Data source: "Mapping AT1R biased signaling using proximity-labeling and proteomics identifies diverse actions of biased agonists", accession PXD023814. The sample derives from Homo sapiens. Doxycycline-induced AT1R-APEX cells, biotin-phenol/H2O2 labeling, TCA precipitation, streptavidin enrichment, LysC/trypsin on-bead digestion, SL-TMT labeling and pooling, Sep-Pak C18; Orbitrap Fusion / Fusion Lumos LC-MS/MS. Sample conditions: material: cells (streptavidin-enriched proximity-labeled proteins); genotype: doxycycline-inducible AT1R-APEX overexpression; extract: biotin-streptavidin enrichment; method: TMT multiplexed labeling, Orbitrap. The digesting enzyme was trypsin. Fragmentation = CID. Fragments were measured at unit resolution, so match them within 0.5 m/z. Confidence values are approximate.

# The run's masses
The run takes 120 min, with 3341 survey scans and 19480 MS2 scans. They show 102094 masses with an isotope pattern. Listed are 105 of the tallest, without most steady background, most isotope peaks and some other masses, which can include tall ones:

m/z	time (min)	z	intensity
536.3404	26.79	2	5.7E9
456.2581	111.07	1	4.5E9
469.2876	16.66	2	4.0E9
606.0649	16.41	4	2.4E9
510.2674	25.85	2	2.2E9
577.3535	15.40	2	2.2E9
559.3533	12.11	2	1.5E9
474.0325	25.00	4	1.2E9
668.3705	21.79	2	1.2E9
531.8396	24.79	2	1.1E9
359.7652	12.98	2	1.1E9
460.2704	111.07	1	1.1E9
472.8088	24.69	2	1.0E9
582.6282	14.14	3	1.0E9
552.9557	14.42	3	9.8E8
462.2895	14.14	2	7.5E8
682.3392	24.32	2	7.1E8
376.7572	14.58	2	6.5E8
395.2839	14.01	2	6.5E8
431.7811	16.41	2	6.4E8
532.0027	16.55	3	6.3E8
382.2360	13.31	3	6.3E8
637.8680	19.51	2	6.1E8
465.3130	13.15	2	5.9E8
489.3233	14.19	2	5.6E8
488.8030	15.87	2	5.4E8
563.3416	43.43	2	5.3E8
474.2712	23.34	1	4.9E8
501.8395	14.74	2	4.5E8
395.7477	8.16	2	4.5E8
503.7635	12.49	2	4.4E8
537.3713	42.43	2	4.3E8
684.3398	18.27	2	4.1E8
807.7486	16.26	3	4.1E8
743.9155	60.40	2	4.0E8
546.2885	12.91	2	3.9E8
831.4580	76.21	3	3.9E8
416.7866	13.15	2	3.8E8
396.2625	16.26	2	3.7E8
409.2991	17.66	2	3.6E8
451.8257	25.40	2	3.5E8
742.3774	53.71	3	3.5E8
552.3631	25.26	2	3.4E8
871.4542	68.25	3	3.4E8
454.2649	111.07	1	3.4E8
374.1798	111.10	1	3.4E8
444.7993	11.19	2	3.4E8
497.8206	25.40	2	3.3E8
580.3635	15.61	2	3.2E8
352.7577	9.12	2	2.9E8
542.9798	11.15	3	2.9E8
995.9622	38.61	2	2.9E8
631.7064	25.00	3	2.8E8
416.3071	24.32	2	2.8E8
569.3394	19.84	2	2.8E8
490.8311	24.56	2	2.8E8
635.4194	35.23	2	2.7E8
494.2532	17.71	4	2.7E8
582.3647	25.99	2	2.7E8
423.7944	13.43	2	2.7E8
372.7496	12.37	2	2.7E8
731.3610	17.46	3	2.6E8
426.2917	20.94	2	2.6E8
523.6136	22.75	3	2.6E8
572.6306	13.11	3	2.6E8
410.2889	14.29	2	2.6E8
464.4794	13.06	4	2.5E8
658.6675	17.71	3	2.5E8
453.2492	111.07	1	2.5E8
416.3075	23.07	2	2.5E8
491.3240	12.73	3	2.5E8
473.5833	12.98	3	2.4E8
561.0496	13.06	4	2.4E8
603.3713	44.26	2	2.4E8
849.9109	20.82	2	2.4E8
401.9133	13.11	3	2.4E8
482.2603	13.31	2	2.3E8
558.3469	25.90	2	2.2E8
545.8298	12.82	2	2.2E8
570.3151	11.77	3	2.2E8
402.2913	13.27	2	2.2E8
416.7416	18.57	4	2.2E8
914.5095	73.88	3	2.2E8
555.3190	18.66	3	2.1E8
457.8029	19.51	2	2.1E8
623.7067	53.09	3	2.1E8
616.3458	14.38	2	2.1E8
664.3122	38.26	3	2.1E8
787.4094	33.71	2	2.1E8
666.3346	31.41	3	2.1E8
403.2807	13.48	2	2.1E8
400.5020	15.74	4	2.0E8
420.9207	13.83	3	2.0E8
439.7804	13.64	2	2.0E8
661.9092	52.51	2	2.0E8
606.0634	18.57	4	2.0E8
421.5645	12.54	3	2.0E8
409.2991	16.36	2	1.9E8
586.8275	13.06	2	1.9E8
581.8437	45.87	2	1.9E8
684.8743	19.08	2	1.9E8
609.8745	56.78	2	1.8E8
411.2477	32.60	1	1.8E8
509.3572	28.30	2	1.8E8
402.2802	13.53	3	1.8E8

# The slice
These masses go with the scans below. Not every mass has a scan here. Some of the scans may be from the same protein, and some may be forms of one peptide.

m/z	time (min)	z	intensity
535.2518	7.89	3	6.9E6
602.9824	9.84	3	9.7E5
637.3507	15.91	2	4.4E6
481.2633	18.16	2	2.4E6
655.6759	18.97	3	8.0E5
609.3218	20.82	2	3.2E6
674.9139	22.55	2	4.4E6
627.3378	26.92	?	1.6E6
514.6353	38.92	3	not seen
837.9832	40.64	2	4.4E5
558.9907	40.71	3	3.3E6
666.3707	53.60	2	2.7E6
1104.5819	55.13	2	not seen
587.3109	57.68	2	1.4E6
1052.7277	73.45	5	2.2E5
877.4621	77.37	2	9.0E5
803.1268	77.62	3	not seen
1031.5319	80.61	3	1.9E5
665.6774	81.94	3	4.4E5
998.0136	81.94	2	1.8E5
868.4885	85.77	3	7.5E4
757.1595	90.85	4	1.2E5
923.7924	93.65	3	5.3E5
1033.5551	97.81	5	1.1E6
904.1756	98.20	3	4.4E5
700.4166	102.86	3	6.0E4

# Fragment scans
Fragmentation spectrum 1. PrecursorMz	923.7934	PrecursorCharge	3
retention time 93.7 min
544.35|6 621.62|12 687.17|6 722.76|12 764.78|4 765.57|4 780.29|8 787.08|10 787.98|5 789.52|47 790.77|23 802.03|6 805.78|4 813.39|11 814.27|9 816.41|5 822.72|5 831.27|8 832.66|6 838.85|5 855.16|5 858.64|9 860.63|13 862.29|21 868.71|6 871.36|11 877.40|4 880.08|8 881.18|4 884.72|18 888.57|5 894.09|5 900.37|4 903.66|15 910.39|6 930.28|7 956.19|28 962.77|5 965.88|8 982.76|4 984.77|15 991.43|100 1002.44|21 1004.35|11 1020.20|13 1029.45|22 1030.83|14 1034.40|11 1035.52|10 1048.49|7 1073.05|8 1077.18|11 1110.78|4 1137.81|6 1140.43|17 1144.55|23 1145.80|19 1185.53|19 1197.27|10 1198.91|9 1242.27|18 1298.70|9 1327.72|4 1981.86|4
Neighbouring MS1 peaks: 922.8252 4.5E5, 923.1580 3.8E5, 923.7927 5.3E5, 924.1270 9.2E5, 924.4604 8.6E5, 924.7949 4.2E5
Ranking:
1. [TMT6plex]-YQYFVVDPMAEYNMPQYILR, 0.90
Peak assignments:
722.76 → b10(2+)
764.78 → y12(2+)
787.08 → b11(2+)
789.52 → y6
813.39 → y13(2+) or b4-H2O
831.27 → b4
862.29 → y14-NH3(2+) or y14-H2O(2+)
871.36 → y14(2+)
930.28 → b5
991.43 → b14(2+)
1029.45 → b6
1034.40 → y8
1144.55 → b7
1185.53 → b17(2+)

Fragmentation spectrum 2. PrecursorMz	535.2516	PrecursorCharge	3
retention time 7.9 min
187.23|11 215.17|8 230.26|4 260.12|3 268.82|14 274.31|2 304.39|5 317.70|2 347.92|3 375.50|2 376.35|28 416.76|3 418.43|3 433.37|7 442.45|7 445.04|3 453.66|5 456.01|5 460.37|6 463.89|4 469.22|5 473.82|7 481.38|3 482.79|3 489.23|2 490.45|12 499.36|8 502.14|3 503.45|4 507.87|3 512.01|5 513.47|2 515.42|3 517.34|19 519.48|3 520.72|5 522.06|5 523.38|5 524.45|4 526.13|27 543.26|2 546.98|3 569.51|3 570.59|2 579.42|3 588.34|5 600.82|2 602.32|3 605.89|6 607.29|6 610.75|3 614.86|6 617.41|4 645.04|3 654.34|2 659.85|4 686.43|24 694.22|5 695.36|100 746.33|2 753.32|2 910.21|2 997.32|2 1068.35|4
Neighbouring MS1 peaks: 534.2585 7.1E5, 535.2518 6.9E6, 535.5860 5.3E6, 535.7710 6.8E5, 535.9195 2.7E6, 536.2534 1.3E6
Ranking:
1. TIADHC[Carbamidomethyl]PDSAC[Carbamidomethyl]K[TMT6plex], 0.99
Peak assignments:
187.23 → a2
215.17 → b2
268.82 → y2(2+)
376.35 → y1
490.45 → b9-H2O(2+)
499.36 → b9(2+)
526.13 → b10-H2O(2+) or b10-NH3(2+)
602.32 → y8(2+)
607.29 → y3
614.86 → b11(2+)
659.85 → y9(2+)
686.43 → y10-H2O(2+)
694.22 → y4
695.36 → y10(2+)
910.21 → b8
997.32 → b9
1068.35 → b10

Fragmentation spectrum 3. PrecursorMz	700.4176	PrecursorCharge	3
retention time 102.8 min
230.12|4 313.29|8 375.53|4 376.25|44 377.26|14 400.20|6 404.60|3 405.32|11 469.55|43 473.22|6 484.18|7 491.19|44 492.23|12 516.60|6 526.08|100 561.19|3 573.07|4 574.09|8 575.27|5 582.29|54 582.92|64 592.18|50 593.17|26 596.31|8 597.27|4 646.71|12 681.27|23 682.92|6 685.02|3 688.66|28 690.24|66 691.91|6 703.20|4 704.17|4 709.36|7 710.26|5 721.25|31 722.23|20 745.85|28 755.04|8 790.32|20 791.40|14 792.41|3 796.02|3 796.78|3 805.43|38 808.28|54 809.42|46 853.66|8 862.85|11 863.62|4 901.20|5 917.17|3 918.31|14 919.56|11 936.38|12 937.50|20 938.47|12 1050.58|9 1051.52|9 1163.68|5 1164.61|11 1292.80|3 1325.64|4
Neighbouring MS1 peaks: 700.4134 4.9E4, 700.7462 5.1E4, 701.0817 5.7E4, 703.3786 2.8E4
Ranking:
1. [TMT6plex]-GLPVLVELLQSETDK[TMT6plex], 0.99
Peak assignments:
376.25 → y1
377.26 → y1 iso1
400.20 → b2
469.55 → b7(2+)
473.22 → y2-H2O
491.19 → y2
492.23 → y2 iso1
526.08 → b8(2+)
582.29 → b9(2+) or y8(2+)
592.18 → y3
593.17 → y3 iso1
596.31 → b4
646.71 → y9(2+) or b10(2+)
690.24 → b11(2+)
703.20 → y4-H2O
709.36 → b5
721.25 → y4
745.85 → b12-H2O(2+) or b12-NH3(2+)
790.32 → y5-H2O
796.02 → b13-H2O(2+)
805.43 → b13(2+)
808.28 → y5
862.85 → b14(2+)
918.31 → y6-H2O
919.56 → b7-H2O
936.38 → y6
937.50 → b7
938.47 → b7 iso1
1050.58 → b8
1163.68 → b9

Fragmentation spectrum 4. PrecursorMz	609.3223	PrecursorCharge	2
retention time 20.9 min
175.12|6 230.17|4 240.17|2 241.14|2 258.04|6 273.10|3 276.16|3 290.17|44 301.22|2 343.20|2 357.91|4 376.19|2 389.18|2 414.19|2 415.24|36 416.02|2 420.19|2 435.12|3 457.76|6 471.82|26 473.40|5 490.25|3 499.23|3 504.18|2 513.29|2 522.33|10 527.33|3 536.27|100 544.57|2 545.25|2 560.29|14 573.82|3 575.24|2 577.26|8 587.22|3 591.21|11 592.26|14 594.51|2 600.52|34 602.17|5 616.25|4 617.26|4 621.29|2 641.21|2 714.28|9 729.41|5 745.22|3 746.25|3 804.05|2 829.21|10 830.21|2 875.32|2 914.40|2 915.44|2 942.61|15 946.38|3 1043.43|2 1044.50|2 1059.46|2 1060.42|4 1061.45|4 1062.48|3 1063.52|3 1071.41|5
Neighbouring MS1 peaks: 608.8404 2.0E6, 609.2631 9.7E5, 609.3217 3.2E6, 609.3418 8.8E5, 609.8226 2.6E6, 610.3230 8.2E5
Ranking:
1. [TMT6plex]-AIYHDLEQ, 0.99
Peak assignments:
258.04 → y2-H2O
273.10 → a1
301.22 → b1
389.18 → y3
414.19 → b2
415.24 → b5(2+)
471.82 → b6(2+)
504.18 → y4
536.27 → b7(2+)
560.29 → b3-NH3
577.26 → b3
600.52 → prec-H2O(2+)
641.21 → y5
714.28 → b4
829.21 → b5
830.21 → b5 iso1
942.61 → b6
1043.43 → a7
1071.41 → b7

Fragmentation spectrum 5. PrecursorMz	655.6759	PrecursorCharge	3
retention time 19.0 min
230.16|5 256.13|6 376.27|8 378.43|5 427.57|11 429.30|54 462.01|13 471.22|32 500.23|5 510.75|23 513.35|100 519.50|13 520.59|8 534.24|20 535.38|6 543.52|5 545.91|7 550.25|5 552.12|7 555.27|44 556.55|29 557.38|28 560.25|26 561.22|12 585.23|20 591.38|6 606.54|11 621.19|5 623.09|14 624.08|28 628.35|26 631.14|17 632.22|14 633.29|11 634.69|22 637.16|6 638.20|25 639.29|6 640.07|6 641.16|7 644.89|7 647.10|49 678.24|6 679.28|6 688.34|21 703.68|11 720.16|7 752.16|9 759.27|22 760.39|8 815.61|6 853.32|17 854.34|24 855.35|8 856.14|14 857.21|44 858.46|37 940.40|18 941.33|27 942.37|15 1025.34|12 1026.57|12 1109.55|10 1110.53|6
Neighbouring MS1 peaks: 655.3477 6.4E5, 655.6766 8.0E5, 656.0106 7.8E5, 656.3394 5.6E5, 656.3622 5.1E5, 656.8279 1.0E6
Ranking:
1. [TMT6plex]-TQTPPVSPAPQ[Deamidated]PTEER, 0.80
Peak assignments:
429.30 → y7(2+)
513.35 → y9(2+)
519.50 → b8(2+)
534.24 → y4
535.38 → y4 iso1
545.91 → b9-H2O(2+)
555.27 → b9(2+)
556.55 → y10(2+)
560.25 → b3
561.22 → b3 iso1
606.54 → y11(2+)
631.14 → y5
703.68 → y13(2+)
853.32 → b6
857.21 → y7
940.40 → b7
1025.34 → y9

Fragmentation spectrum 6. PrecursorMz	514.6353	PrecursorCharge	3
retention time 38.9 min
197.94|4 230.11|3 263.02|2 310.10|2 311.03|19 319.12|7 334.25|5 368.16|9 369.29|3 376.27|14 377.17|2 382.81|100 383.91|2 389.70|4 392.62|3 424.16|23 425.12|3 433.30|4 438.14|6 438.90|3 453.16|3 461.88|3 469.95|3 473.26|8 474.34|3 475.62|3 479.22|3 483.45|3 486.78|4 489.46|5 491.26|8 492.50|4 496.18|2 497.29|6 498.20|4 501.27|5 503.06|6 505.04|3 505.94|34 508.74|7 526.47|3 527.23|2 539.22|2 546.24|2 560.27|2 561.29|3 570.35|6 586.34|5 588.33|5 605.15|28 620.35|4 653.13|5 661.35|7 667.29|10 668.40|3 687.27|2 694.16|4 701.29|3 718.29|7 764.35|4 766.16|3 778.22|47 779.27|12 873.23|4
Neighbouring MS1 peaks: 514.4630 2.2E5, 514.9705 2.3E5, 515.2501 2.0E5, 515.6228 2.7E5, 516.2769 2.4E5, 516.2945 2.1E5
Ranking:
1. [TMT6plex]-AFIGC[Carbamidomethyl]PPPPK[TMT6plex], 0.99
Peak assignments:
376.27 → y1
377.17 → y1 iso1
382.81 → y5(2+)
473.26 → y2
474.34 → y2 iso1
491.26 → y7(2+)
561.29 → b3
570.35 → y3
667.29 → y4
668.40 → y4 iso1
764.35 → y5
778.22 → b5
779.27 → b5 iso1

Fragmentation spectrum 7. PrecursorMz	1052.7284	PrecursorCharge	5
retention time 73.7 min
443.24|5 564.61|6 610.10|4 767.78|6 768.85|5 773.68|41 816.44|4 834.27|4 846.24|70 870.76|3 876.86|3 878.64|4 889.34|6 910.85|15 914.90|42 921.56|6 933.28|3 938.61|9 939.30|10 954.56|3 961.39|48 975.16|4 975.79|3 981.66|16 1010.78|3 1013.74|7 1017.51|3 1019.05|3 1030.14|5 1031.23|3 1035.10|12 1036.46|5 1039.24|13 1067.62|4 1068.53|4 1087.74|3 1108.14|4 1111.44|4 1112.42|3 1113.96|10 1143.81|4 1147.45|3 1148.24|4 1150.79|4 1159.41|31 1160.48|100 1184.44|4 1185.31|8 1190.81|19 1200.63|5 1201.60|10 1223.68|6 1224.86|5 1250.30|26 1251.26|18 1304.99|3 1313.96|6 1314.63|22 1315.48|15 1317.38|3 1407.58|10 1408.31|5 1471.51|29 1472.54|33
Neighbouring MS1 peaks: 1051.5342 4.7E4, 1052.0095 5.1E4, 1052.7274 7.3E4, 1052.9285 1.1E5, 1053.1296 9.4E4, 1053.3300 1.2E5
Ranking: unidentified

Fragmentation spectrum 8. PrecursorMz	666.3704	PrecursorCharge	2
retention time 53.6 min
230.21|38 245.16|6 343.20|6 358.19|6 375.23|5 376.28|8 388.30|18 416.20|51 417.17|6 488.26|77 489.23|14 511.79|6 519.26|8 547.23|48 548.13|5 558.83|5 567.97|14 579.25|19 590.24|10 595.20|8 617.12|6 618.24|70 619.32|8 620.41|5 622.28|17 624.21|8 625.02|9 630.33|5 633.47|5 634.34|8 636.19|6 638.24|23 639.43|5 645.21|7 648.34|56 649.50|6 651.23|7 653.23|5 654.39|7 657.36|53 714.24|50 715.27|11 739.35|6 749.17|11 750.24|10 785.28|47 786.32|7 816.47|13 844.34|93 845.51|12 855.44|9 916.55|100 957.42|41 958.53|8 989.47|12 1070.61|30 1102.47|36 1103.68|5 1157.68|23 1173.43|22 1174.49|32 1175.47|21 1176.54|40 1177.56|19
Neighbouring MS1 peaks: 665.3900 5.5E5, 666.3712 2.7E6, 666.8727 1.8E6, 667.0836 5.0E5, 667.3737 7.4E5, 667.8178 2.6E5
Ranking:
1. [TMT6plex]-WMAPELISR, 0.99
Peak assignments:
358.19 → y3-NH3
375.23 → y3
388.30 → a1
416.20 → b1
417.17 → b1 iso1
488.26 → y4
489.23 → y4 iso1
519.26 → a2
547.23 → b2
548.13 → b2 iso1
590.24 → a3
618.24 → b3
619.32 → b3 iso1
657.36 → prec-H2O(2+)
714.24 → y6
785.28 → y7
786.32 → y7 iso1
844.34 → b5
845.51 → b5 iso1
916.55 → y8
957.42 → b6
958.53 → b6 iso1
1070.61 → b7
1157.68 → b8

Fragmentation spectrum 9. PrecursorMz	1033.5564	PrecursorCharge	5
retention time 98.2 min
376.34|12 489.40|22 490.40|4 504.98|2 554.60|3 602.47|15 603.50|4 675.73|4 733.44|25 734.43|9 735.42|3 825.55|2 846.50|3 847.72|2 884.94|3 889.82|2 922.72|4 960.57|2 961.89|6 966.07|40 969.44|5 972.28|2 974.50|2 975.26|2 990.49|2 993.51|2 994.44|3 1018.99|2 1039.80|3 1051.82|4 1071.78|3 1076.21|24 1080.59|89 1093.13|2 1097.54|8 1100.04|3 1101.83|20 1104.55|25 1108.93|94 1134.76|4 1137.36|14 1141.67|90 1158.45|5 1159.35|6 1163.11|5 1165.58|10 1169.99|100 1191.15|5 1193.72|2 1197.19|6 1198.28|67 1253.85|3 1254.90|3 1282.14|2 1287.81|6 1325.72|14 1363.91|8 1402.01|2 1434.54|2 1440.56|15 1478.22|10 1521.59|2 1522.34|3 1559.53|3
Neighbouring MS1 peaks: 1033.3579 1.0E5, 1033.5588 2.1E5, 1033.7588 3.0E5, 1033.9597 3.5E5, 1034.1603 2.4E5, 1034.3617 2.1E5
Ranking:
1. [TMT6plex]-LGEHNIDVLEGNEQFINAAK[TMT6plex]IITHPNFNGNTLDNDIMLIK[TMT6plex] via the M+1 peak, 0.30
2. [TMT6plex]-LGEHNIDVLEGNEQFINAAK[TMT6plex]IITHPNFN[Deamidated]GNTLDNDIMLIK[TMT6plex], 0.20
3. [TMT6plex]-LGEHN[Deamidated]IDVLEGNEQFINAAK[TMT6plex]IITHPNFNGNTLDNDIMLIK[TMT6plex], 0.05
4. [TMT6plex]-LGEHNIDVLEGN[Deamidated]EQFINAAK[TMT6plex]IITHPNFNGNTLDNDIMLIK[TMT6plex], 0.05
Peak assignments (top candidate):
376.34 → y1
489.40 → y2
490.40 → y2 iso1
504.98 → b7(2+)
602.47 → y3
603.50 → y3 iso1
733.44 → y4
734.43 → y4 iso1
825.55 → b13(2+)
846.50 → y5
990.49 → b7-H2O
1080.59 → y25(3+)

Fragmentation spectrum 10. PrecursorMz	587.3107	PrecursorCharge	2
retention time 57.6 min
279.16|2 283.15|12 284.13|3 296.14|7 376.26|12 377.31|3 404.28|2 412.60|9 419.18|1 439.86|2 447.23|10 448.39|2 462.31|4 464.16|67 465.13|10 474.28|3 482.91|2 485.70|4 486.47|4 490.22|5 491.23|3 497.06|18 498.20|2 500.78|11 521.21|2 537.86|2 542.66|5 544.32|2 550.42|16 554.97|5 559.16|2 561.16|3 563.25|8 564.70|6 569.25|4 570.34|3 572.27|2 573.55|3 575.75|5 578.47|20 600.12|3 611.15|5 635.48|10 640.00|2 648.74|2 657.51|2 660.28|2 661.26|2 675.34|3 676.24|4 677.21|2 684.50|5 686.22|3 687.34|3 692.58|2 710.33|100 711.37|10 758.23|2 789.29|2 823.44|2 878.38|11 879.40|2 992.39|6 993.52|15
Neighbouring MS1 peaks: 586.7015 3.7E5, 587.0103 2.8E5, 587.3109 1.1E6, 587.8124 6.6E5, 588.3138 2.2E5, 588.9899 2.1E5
Ranking:
1. [TMT6plex]-YGLFPANY, 0.95
Peak assignments:
296.14 → y2
464.16 → y4
465.13 → y4 iso1
563.25 → b3
578.47 → prec-H2O(2+)
611.15 → y5
710.33 → b4
711.37 → b4 iso1
789.29 → b5-H2O
878.38 → b6
879.40 → b6 iso1
992.39 → b7

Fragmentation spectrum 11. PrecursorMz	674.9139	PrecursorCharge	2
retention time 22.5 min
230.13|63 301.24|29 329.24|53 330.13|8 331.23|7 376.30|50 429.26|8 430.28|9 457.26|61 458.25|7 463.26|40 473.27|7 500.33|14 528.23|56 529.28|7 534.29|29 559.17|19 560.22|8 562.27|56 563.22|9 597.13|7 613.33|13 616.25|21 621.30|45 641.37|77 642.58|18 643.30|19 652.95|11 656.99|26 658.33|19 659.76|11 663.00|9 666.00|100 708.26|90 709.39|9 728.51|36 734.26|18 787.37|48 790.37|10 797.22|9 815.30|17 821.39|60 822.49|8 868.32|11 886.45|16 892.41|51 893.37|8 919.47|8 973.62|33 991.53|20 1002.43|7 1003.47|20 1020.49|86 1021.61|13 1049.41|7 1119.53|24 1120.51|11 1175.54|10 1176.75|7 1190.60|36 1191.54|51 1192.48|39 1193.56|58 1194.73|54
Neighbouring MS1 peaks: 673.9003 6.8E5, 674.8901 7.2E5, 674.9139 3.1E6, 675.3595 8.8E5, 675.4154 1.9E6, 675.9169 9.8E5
Ranking:
1. [TMT6plex]-VQALSSASK[TMT6plex], 0.99
Peak assignments:
301.24 → a1
329.24 → b1
376.30 → y1
429.26 → a2
457.26 → b2
458.25 → b2 iso1
463.26 → y2
500.33 → a3
528.23 → b3
529.28 → b3 iso1
534.29 → y3
613.33 → a4
621.30 → y4
641.37 → b4
666.00 → prec-H2O(2+)
708.26 → y5
709.39 → y5 iso1
728.51 → b5
815.30 → b6
821.39 → y6
822.49 → y6 iso1
868.32 → b7-H2O
886.45 → b7
892.41 → y7
893.37 → y7 iso1
973.62 → b8
1002.43 → y8-H2O
1003.47 → y8-NH3
1020.49 → y8
1021.61 → y8 iso1

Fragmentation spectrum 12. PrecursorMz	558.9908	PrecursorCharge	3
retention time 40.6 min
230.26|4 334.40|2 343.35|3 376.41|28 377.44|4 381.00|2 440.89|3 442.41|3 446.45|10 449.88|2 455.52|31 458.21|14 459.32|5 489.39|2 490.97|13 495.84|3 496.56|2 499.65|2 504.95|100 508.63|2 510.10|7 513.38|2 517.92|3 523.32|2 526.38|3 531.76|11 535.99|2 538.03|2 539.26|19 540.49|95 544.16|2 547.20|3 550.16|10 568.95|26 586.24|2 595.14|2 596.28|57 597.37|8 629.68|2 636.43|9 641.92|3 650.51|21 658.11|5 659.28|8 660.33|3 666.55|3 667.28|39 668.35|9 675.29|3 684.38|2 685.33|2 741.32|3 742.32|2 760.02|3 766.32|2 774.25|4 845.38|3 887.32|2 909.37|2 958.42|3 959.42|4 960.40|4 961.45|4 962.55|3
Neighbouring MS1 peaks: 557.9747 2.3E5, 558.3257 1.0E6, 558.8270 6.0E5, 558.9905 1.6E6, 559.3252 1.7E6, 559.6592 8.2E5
Ranking:
1. [TMT6plex]-HLDLSNVAGYK[TMT6plex], 0.99
Peak assignments:
376.41 → y1
377.44 → y1 iso1
440.89 → y6(2+)
446.45 → b6-H2O(2+)
455.52 → b6(2+)
504.95 → b7(2+)
539.26 → y2
540.49 → b8(2+)
568.95 → b9(2+)
596.28 → y3
597.37 → y3 iso1
650.51 → b10(2+)
667.28 → y4
668.35 → y4 iso1
909.37 → b6

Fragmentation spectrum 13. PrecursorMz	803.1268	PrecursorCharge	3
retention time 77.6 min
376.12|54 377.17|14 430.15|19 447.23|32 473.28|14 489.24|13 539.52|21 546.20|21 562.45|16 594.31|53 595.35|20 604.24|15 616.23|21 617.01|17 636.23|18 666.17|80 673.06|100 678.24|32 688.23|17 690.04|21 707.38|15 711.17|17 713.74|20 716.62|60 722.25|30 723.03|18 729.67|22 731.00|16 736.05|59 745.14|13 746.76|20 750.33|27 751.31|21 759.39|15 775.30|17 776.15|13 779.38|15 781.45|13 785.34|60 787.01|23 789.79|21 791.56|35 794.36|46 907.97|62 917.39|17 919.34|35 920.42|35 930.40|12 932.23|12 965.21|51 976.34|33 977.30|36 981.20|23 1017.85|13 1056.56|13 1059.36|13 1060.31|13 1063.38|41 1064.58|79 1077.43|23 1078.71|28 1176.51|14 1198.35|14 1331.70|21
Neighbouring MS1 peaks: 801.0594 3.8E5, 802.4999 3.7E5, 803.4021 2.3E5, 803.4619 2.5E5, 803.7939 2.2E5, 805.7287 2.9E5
Ranking:
1. [TMT6plex]-PLPVNPTDPAVTGPDIFAK[TMT6plex], 0.99
Peak assignments:
376.12 → y1
377.17 → y1 iso1
430.15 → y2-NH3
447.23 → y2
594.31 → y3
595.35 → y3 iso1
616.23 → b10(2+)
636.23 → b4
666.17 → b11(2+)
673.06 → y11(2+)
707.38 → y4
716.62 → b12(2+)
736.05 → b13-H2O(2+)
745.14 → b13(2+)
750.33 → b5
907.97 → b16(2+)
919.34 → y6
930.40 → b7-H2O
976.34 → y7
981.20 → b17(2+)
1059.36 → y8-H2O
1063.38 → b8
1077.43 → y8
1176.51 → y9

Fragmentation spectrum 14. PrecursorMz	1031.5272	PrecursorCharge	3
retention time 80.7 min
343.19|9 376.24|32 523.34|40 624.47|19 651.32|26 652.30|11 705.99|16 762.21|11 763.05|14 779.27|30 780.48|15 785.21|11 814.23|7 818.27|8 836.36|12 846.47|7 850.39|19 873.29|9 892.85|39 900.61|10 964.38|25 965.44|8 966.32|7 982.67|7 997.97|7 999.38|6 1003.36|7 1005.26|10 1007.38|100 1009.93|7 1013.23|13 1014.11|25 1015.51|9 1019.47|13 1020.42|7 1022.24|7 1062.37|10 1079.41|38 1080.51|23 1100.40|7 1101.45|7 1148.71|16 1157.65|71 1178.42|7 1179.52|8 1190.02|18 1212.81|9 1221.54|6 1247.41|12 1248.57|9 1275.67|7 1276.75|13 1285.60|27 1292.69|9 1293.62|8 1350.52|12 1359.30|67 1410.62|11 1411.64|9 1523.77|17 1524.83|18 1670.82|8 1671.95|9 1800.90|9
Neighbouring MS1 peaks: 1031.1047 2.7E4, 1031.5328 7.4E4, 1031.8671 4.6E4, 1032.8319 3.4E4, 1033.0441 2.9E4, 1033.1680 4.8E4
Ranking:
1. [TMT6plex]-LPSTGEGTQ[Deamidated]FYLFENVDNAQQFK[TMT6plex], 0.70
2. [TMT6plex]-LPSTGEGTQFYLFEN[Deamidated]VDNAQQFK[TMT6plex], 0.10
3. [TMT6plex]-LPSTGEGTQFYLFENVDN[Deamidated]AQQFK[TMT6plex], 0.10
Peak assignments (top candidate):
343.19 → b1
376.24 → y1
523.34 → y2
651.32 → y3
652.30 → y3 iso1
763.05 → b12(2+)
779.27 → y4
785.21 → y11(2+)
814.23 → b6
836.36 → b13(2+)
850.39 → y5
964.38 → y6
965.44 → y6 iso1
1007.38 → b16(2+)
1062.37 → y7-NH3
1079.41 → y7
1080.51 → y7 iso1
1148.71 → b19-H2O(2+)
1157.65 → b19(2+)
1178.42 → y8
1221.54 → b20(2+)
1276.75 → b21-H2O(2+)
1285.60 → b21(2+)
1292.69 → y9
1293.62 → y9 iso1
1359.30 → b22(2+)
1524.83 → b12
1671.95 → b13
1800.90 → b14

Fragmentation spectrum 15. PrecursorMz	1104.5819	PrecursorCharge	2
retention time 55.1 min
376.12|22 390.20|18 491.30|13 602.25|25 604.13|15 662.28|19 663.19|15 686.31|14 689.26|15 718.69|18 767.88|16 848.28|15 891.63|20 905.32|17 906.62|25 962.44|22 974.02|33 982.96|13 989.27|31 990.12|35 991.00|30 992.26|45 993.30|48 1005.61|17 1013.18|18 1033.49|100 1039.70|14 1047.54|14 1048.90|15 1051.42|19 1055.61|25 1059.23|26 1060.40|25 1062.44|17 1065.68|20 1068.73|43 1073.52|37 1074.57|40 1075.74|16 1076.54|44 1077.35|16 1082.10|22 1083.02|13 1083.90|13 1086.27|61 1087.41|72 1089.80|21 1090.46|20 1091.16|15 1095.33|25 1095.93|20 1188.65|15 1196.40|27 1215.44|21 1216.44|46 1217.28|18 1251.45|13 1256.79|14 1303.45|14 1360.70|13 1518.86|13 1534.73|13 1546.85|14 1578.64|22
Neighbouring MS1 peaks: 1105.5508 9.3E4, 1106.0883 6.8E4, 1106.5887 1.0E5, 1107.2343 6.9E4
Ranking: none found

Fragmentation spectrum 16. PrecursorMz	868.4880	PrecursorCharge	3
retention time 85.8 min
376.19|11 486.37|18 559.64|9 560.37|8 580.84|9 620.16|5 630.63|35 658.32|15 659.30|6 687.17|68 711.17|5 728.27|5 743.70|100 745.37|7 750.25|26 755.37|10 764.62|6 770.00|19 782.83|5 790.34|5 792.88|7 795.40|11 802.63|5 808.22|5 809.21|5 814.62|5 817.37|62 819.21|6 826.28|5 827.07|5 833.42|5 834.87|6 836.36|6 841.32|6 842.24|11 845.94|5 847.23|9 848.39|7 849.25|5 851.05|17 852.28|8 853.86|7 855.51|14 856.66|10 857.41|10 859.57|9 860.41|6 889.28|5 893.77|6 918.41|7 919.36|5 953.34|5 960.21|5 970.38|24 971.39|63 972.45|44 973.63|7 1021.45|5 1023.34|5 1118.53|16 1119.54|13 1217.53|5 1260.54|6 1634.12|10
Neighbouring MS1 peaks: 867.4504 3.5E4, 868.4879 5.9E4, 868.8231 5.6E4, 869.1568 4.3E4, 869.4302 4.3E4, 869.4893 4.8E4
Ranking:
1. [TMT6plex]-SLDPLYNQVLLFPESPQGK[TMT6plex], 0.90
Peak assignments:
376.19 → y1
486.37 → y7(2+)
559.64 → y8(2+)
580.84 → b8(2+)
630.63 → b9(2+)
658.32 → y4
659.30 → y4 iso1
687.17 → b10(2+)
728.27 → y5-NH3
743.70 → b11(2+)
745.37 → y5
755.37 → b5
817.37 → b12(2+)
857.41 → y6-NH3
918.41 → b6
919.36 → b6 iso1
971.39 → y7
972.45 → y7 iso1
1118.53 → y8
1119.54 → y8 iso1

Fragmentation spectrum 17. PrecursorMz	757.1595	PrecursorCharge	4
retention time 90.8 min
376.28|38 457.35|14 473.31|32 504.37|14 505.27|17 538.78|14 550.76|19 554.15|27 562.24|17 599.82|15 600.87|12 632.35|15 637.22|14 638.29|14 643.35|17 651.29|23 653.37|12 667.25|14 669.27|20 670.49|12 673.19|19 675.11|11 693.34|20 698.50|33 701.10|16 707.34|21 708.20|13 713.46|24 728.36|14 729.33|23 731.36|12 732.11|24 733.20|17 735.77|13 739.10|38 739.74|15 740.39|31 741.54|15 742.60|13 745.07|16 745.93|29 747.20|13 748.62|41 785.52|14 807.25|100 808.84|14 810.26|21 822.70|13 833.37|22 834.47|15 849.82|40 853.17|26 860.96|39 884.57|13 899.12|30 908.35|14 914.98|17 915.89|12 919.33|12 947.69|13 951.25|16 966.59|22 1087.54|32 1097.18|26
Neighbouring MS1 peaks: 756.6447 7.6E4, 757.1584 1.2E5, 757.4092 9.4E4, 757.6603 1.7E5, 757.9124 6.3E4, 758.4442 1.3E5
Ranking:
1. [TMT6plex]-LNFQTPGMASHPPIPILELADHIER, 0.99
Peak assignments:
554.15 → y4
669.27 → y5
707.34 → b11(2+)
740.39 → y6
741.54 → y6 iso1
807.25 → y14(2+)
833.37 → b5
834.47 → b5 iso1
853.17 → y7
860.96 → b14(2+)
1087.54 → b18(2+)
1097.18 → y20(2+)

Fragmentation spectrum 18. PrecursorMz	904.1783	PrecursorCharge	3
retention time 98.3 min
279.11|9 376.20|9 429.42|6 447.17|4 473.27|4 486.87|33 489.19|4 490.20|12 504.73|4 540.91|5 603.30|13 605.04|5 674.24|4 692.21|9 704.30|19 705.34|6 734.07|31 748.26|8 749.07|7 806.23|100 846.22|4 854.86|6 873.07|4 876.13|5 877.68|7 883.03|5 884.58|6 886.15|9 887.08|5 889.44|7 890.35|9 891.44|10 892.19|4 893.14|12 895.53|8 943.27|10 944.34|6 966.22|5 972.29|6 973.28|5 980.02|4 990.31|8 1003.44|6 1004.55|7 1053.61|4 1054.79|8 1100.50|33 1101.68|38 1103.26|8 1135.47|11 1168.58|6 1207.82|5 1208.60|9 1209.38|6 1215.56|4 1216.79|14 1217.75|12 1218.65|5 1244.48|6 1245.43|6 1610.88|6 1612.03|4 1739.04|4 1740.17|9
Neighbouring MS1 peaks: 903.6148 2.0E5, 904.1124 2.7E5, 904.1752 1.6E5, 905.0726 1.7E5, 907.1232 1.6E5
Ranking:
1. [TMT6plex]-ATRPSDDPLSLLDPLWTLNK[TMT6plex], 0.99
Peak assignments:
376.20 → y1
473.27 → y2-NH3
486.87 → b7(2+)
490.20 → y2
603.30 → y3
692.21 → b11(2+)
704.30 → y4
705.34 → y4 iso1
748.26 → b12(2+)
806.23 → b13(2+)
854.86 → b14(2+)
890.35 → y5
972.29 → b7
1003.44 → y6
1054.79 → b17(2+)
1100.50 → y7
1215.56 → y8
1610.88 → b13
1612.03 → b13 iso1
1739.04 → y13

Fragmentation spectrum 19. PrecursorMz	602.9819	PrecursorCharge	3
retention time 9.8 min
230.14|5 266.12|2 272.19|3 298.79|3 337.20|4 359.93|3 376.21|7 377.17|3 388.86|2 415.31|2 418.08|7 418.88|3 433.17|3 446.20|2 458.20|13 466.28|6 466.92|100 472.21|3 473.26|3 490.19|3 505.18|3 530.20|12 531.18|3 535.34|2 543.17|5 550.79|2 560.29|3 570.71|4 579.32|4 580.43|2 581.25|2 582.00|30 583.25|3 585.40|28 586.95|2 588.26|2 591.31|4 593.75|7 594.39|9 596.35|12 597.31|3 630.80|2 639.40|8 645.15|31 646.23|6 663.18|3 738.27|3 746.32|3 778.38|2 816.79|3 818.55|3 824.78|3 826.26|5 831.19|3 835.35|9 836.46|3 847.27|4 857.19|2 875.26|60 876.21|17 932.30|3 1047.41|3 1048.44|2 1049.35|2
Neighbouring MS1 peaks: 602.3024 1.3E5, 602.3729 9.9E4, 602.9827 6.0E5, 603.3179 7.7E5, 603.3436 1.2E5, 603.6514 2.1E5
Ranking:
1. [TMT6plex]-GAGDDTEPPAAPARPR, 0.99
Peak assignments:
272.19 → y2
458.20 → y9-NH3(2+) or y9-H2O(2+)
466.92 → y9(2+)
530.20 → b4
582.00 → y11(2+)
596.35 → y5
639.40 → y12(2+)
645.15 → b5
646.23 → b5 iso1
738.27 → y7
746.32 → b6
816.79 → b15(2+)
835.35 → y8
836.46 → y8 iso1
875.26 → b7
876.21 → b7 iso1

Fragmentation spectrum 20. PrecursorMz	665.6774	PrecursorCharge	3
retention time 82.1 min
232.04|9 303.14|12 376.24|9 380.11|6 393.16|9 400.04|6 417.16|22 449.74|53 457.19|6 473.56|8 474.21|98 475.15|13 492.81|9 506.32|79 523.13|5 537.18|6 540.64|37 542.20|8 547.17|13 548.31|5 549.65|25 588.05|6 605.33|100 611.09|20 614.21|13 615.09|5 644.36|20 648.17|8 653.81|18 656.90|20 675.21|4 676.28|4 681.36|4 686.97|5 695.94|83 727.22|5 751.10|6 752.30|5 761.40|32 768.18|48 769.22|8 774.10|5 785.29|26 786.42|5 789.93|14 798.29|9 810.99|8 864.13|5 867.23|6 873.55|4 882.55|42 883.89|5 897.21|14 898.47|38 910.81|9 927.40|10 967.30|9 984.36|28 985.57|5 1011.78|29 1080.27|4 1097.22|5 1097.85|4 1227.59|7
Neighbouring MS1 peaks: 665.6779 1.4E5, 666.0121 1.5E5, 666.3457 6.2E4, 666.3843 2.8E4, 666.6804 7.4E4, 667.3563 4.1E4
Ranking:
1. [TMT6plex]-QALQDLLSEYMGNAGR, 0.99
Peak assignments:
232.04 → y2
303.14 → y3
393.16 → b5(2+)
417.16 → y4
457.19 → y5-NH3
474.21 → y5
475.15 → y5 iso1
492.81 → y9(2+)
506.32 → b7(2+)
542.20 → b3
549.65 → y10(2+) or b8(2+)
605.33 → y6
614.21 → b9(2+)
686.97 → b10-H2O(2+)
695.94 → b10(2+)
727.22 → y13(2+)
761.40 → b11(2+)
768.18 → y7
769.22 → y7 iso1
785.29 → b5
786.42 → b5 iso1
789.93 → b12(2+)
873.55 → b14-H2O(2+)
882.55 → b14(2+)
897.21 → y8
898.47 → b6
910.81 → b15(2+)
967.30 → y9-NH3
984.36 → y9
1011.78 → b7
1227.59 → b9

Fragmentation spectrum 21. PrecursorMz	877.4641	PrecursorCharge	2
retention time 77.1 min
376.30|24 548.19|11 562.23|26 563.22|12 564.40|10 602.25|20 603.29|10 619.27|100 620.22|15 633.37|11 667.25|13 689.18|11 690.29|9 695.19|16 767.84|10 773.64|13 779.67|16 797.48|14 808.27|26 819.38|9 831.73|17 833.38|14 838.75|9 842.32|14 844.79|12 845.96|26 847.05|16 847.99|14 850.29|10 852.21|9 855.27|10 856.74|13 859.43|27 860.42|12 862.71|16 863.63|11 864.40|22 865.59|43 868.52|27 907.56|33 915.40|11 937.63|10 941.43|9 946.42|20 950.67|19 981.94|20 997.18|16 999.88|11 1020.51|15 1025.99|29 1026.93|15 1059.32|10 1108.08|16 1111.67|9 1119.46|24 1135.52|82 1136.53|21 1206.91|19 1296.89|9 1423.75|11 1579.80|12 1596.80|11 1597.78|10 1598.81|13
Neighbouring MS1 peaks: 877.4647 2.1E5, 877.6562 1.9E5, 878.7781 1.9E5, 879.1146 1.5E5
Ranking:
1. [TMT6plex]-TGC[Carbamidomethyl]FIVIDAMLER, 0.99
Peak assignments:
548.19 → y4 or b3
602.25 → y5-NH3
603.29 → y5-NH3 iso1
619.27 → y5
620.22 → y5 iso1
667.25 → a4
695.19 → b4
808.27 → b5
868.52 → prec-H2O(2+)
907.56 → b6
946.42 → y8
1020.51 → b7
1059.32 → y9
1135.52 → b8
1136.53 → b8 iso1
1423.75 → y12
1579.80 → b12

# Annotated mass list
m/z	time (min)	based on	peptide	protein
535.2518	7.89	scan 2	TIADHC[Carbamidomethyl]PDSAC[Carbamidomethyl]K[TMT6plex]	CTNNA1
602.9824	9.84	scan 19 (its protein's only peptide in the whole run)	[TMT6plex]-GAGDDTEPPAAPARPR	CBARP (rests on one peptide)
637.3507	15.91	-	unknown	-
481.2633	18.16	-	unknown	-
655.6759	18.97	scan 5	[TMT6plex]-TQTPPVSPAPQ[Deamidated]PTEER (uncertain)	CTTN, if the peptide is right
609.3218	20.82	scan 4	[TMT6plex]-AIYHDLEQ	PACSIN2
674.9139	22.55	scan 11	[TMT6plex]-VQALSSASK[TMT6plex]	EFHD1
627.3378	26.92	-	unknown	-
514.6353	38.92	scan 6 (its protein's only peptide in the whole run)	[TMT6plex]-AFIGC[Carbamidomethyl]PPPPK[TMT6plex]	CR2 (rests on one peptide)
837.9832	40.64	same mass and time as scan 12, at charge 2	[TMT6plex]-HLDLSNVAGYK[TMT6plex]	PACSIN2
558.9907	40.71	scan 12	[TMT6plex]-HLDLSNVAGYK[TMT6plex]	PACSIN2
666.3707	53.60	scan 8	[TMT6plex]-WMAPELISR	PAK4
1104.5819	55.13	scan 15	unknown	-
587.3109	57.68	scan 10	[TMT6plex]-YGLFPANY	CTTN
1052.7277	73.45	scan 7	unknown	-
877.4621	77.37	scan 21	[TMT6plex]-TGC[Carbamidomethyl]FIVIDAMLER	PTPRF (or a close relative)
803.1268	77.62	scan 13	[TMT6plex]-PLPVNPTDPAVTGPDIFAK[TMT6plex]	PTPN23
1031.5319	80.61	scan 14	[TMT6plex]-LPSTGEGTQ[Deamidated]FYLFENVDNAQQFK[TMT6plex] (site uncertain)	HMOX2
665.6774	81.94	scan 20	[TMT6plex]-QALQDLLSEYMGNAGR	CTNNA1
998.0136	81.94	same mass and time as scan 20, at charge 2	[TMT6plex]-QALQDLLSEYMGNAGR	CTNNA1
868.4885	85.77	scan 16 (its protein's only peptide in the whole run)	[TMT6plex]-SLDPLYNQVLLFPESPQGK[TMT6plex]	RIMS4 (rests on one peptide)
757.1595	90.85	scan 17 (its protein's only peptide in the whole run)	[TMT6plex]-LNFQTPGMASHPPIPILELADHIER	PTPRD (rests on one peptide)
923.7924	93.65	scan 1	[TMT6plex]-YQYFVVDPMAEYNMPQYILR	PTPRF (or a close relative)
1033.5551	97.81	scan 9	[TMT6plex]-LGEHNIDVLEGNEQFINAAK[TMT6plex]IITHPNFNGNTLDNDIMLIK[TMT6plex] via the M+1 peak (only a guess)	Trypsin (P00761) of Sus scrofa, a contaminant, if the peptide is right
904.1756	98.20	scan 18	[TMT6plex]-ATRPSDDPLSLLDPLWTLNK[TMT6plex]	PTPN23
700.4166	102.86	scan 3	[TMT6plex]-GLPVLVELLQSETDK[TMT6plex]	ARVCF

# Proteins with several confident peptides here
- Scans 1 and 21: 2 peptides of Receptor-type tyrosine-protein phosphatase F (PTPRF, P10586). These scans cover residues 1555-1567 and 1761-1780 of its 1907 residues. Each could also come from a close relative.
- Scans 2 and 20: 2 peptides of Catenin alpha-1 (CTNNA1, P35221). These scans cover residues 342-357 and 762-773 of its 906 residues.
- Scans 4 and 12: 2 peptides of Protein kinase C and casein kinase substrate in neurons protein 2 (PACSIN2, Q9UNF0). These scans cover residues 254-272 of its 486 residues.
- Scans 13 and 18: 2 peptides of Tyrosine-protein phosphatase non-receptor type 23 (PTPN23, Q9H3S7). These scans cover residues 341-359 and 1616-1635 of its 1636 residues.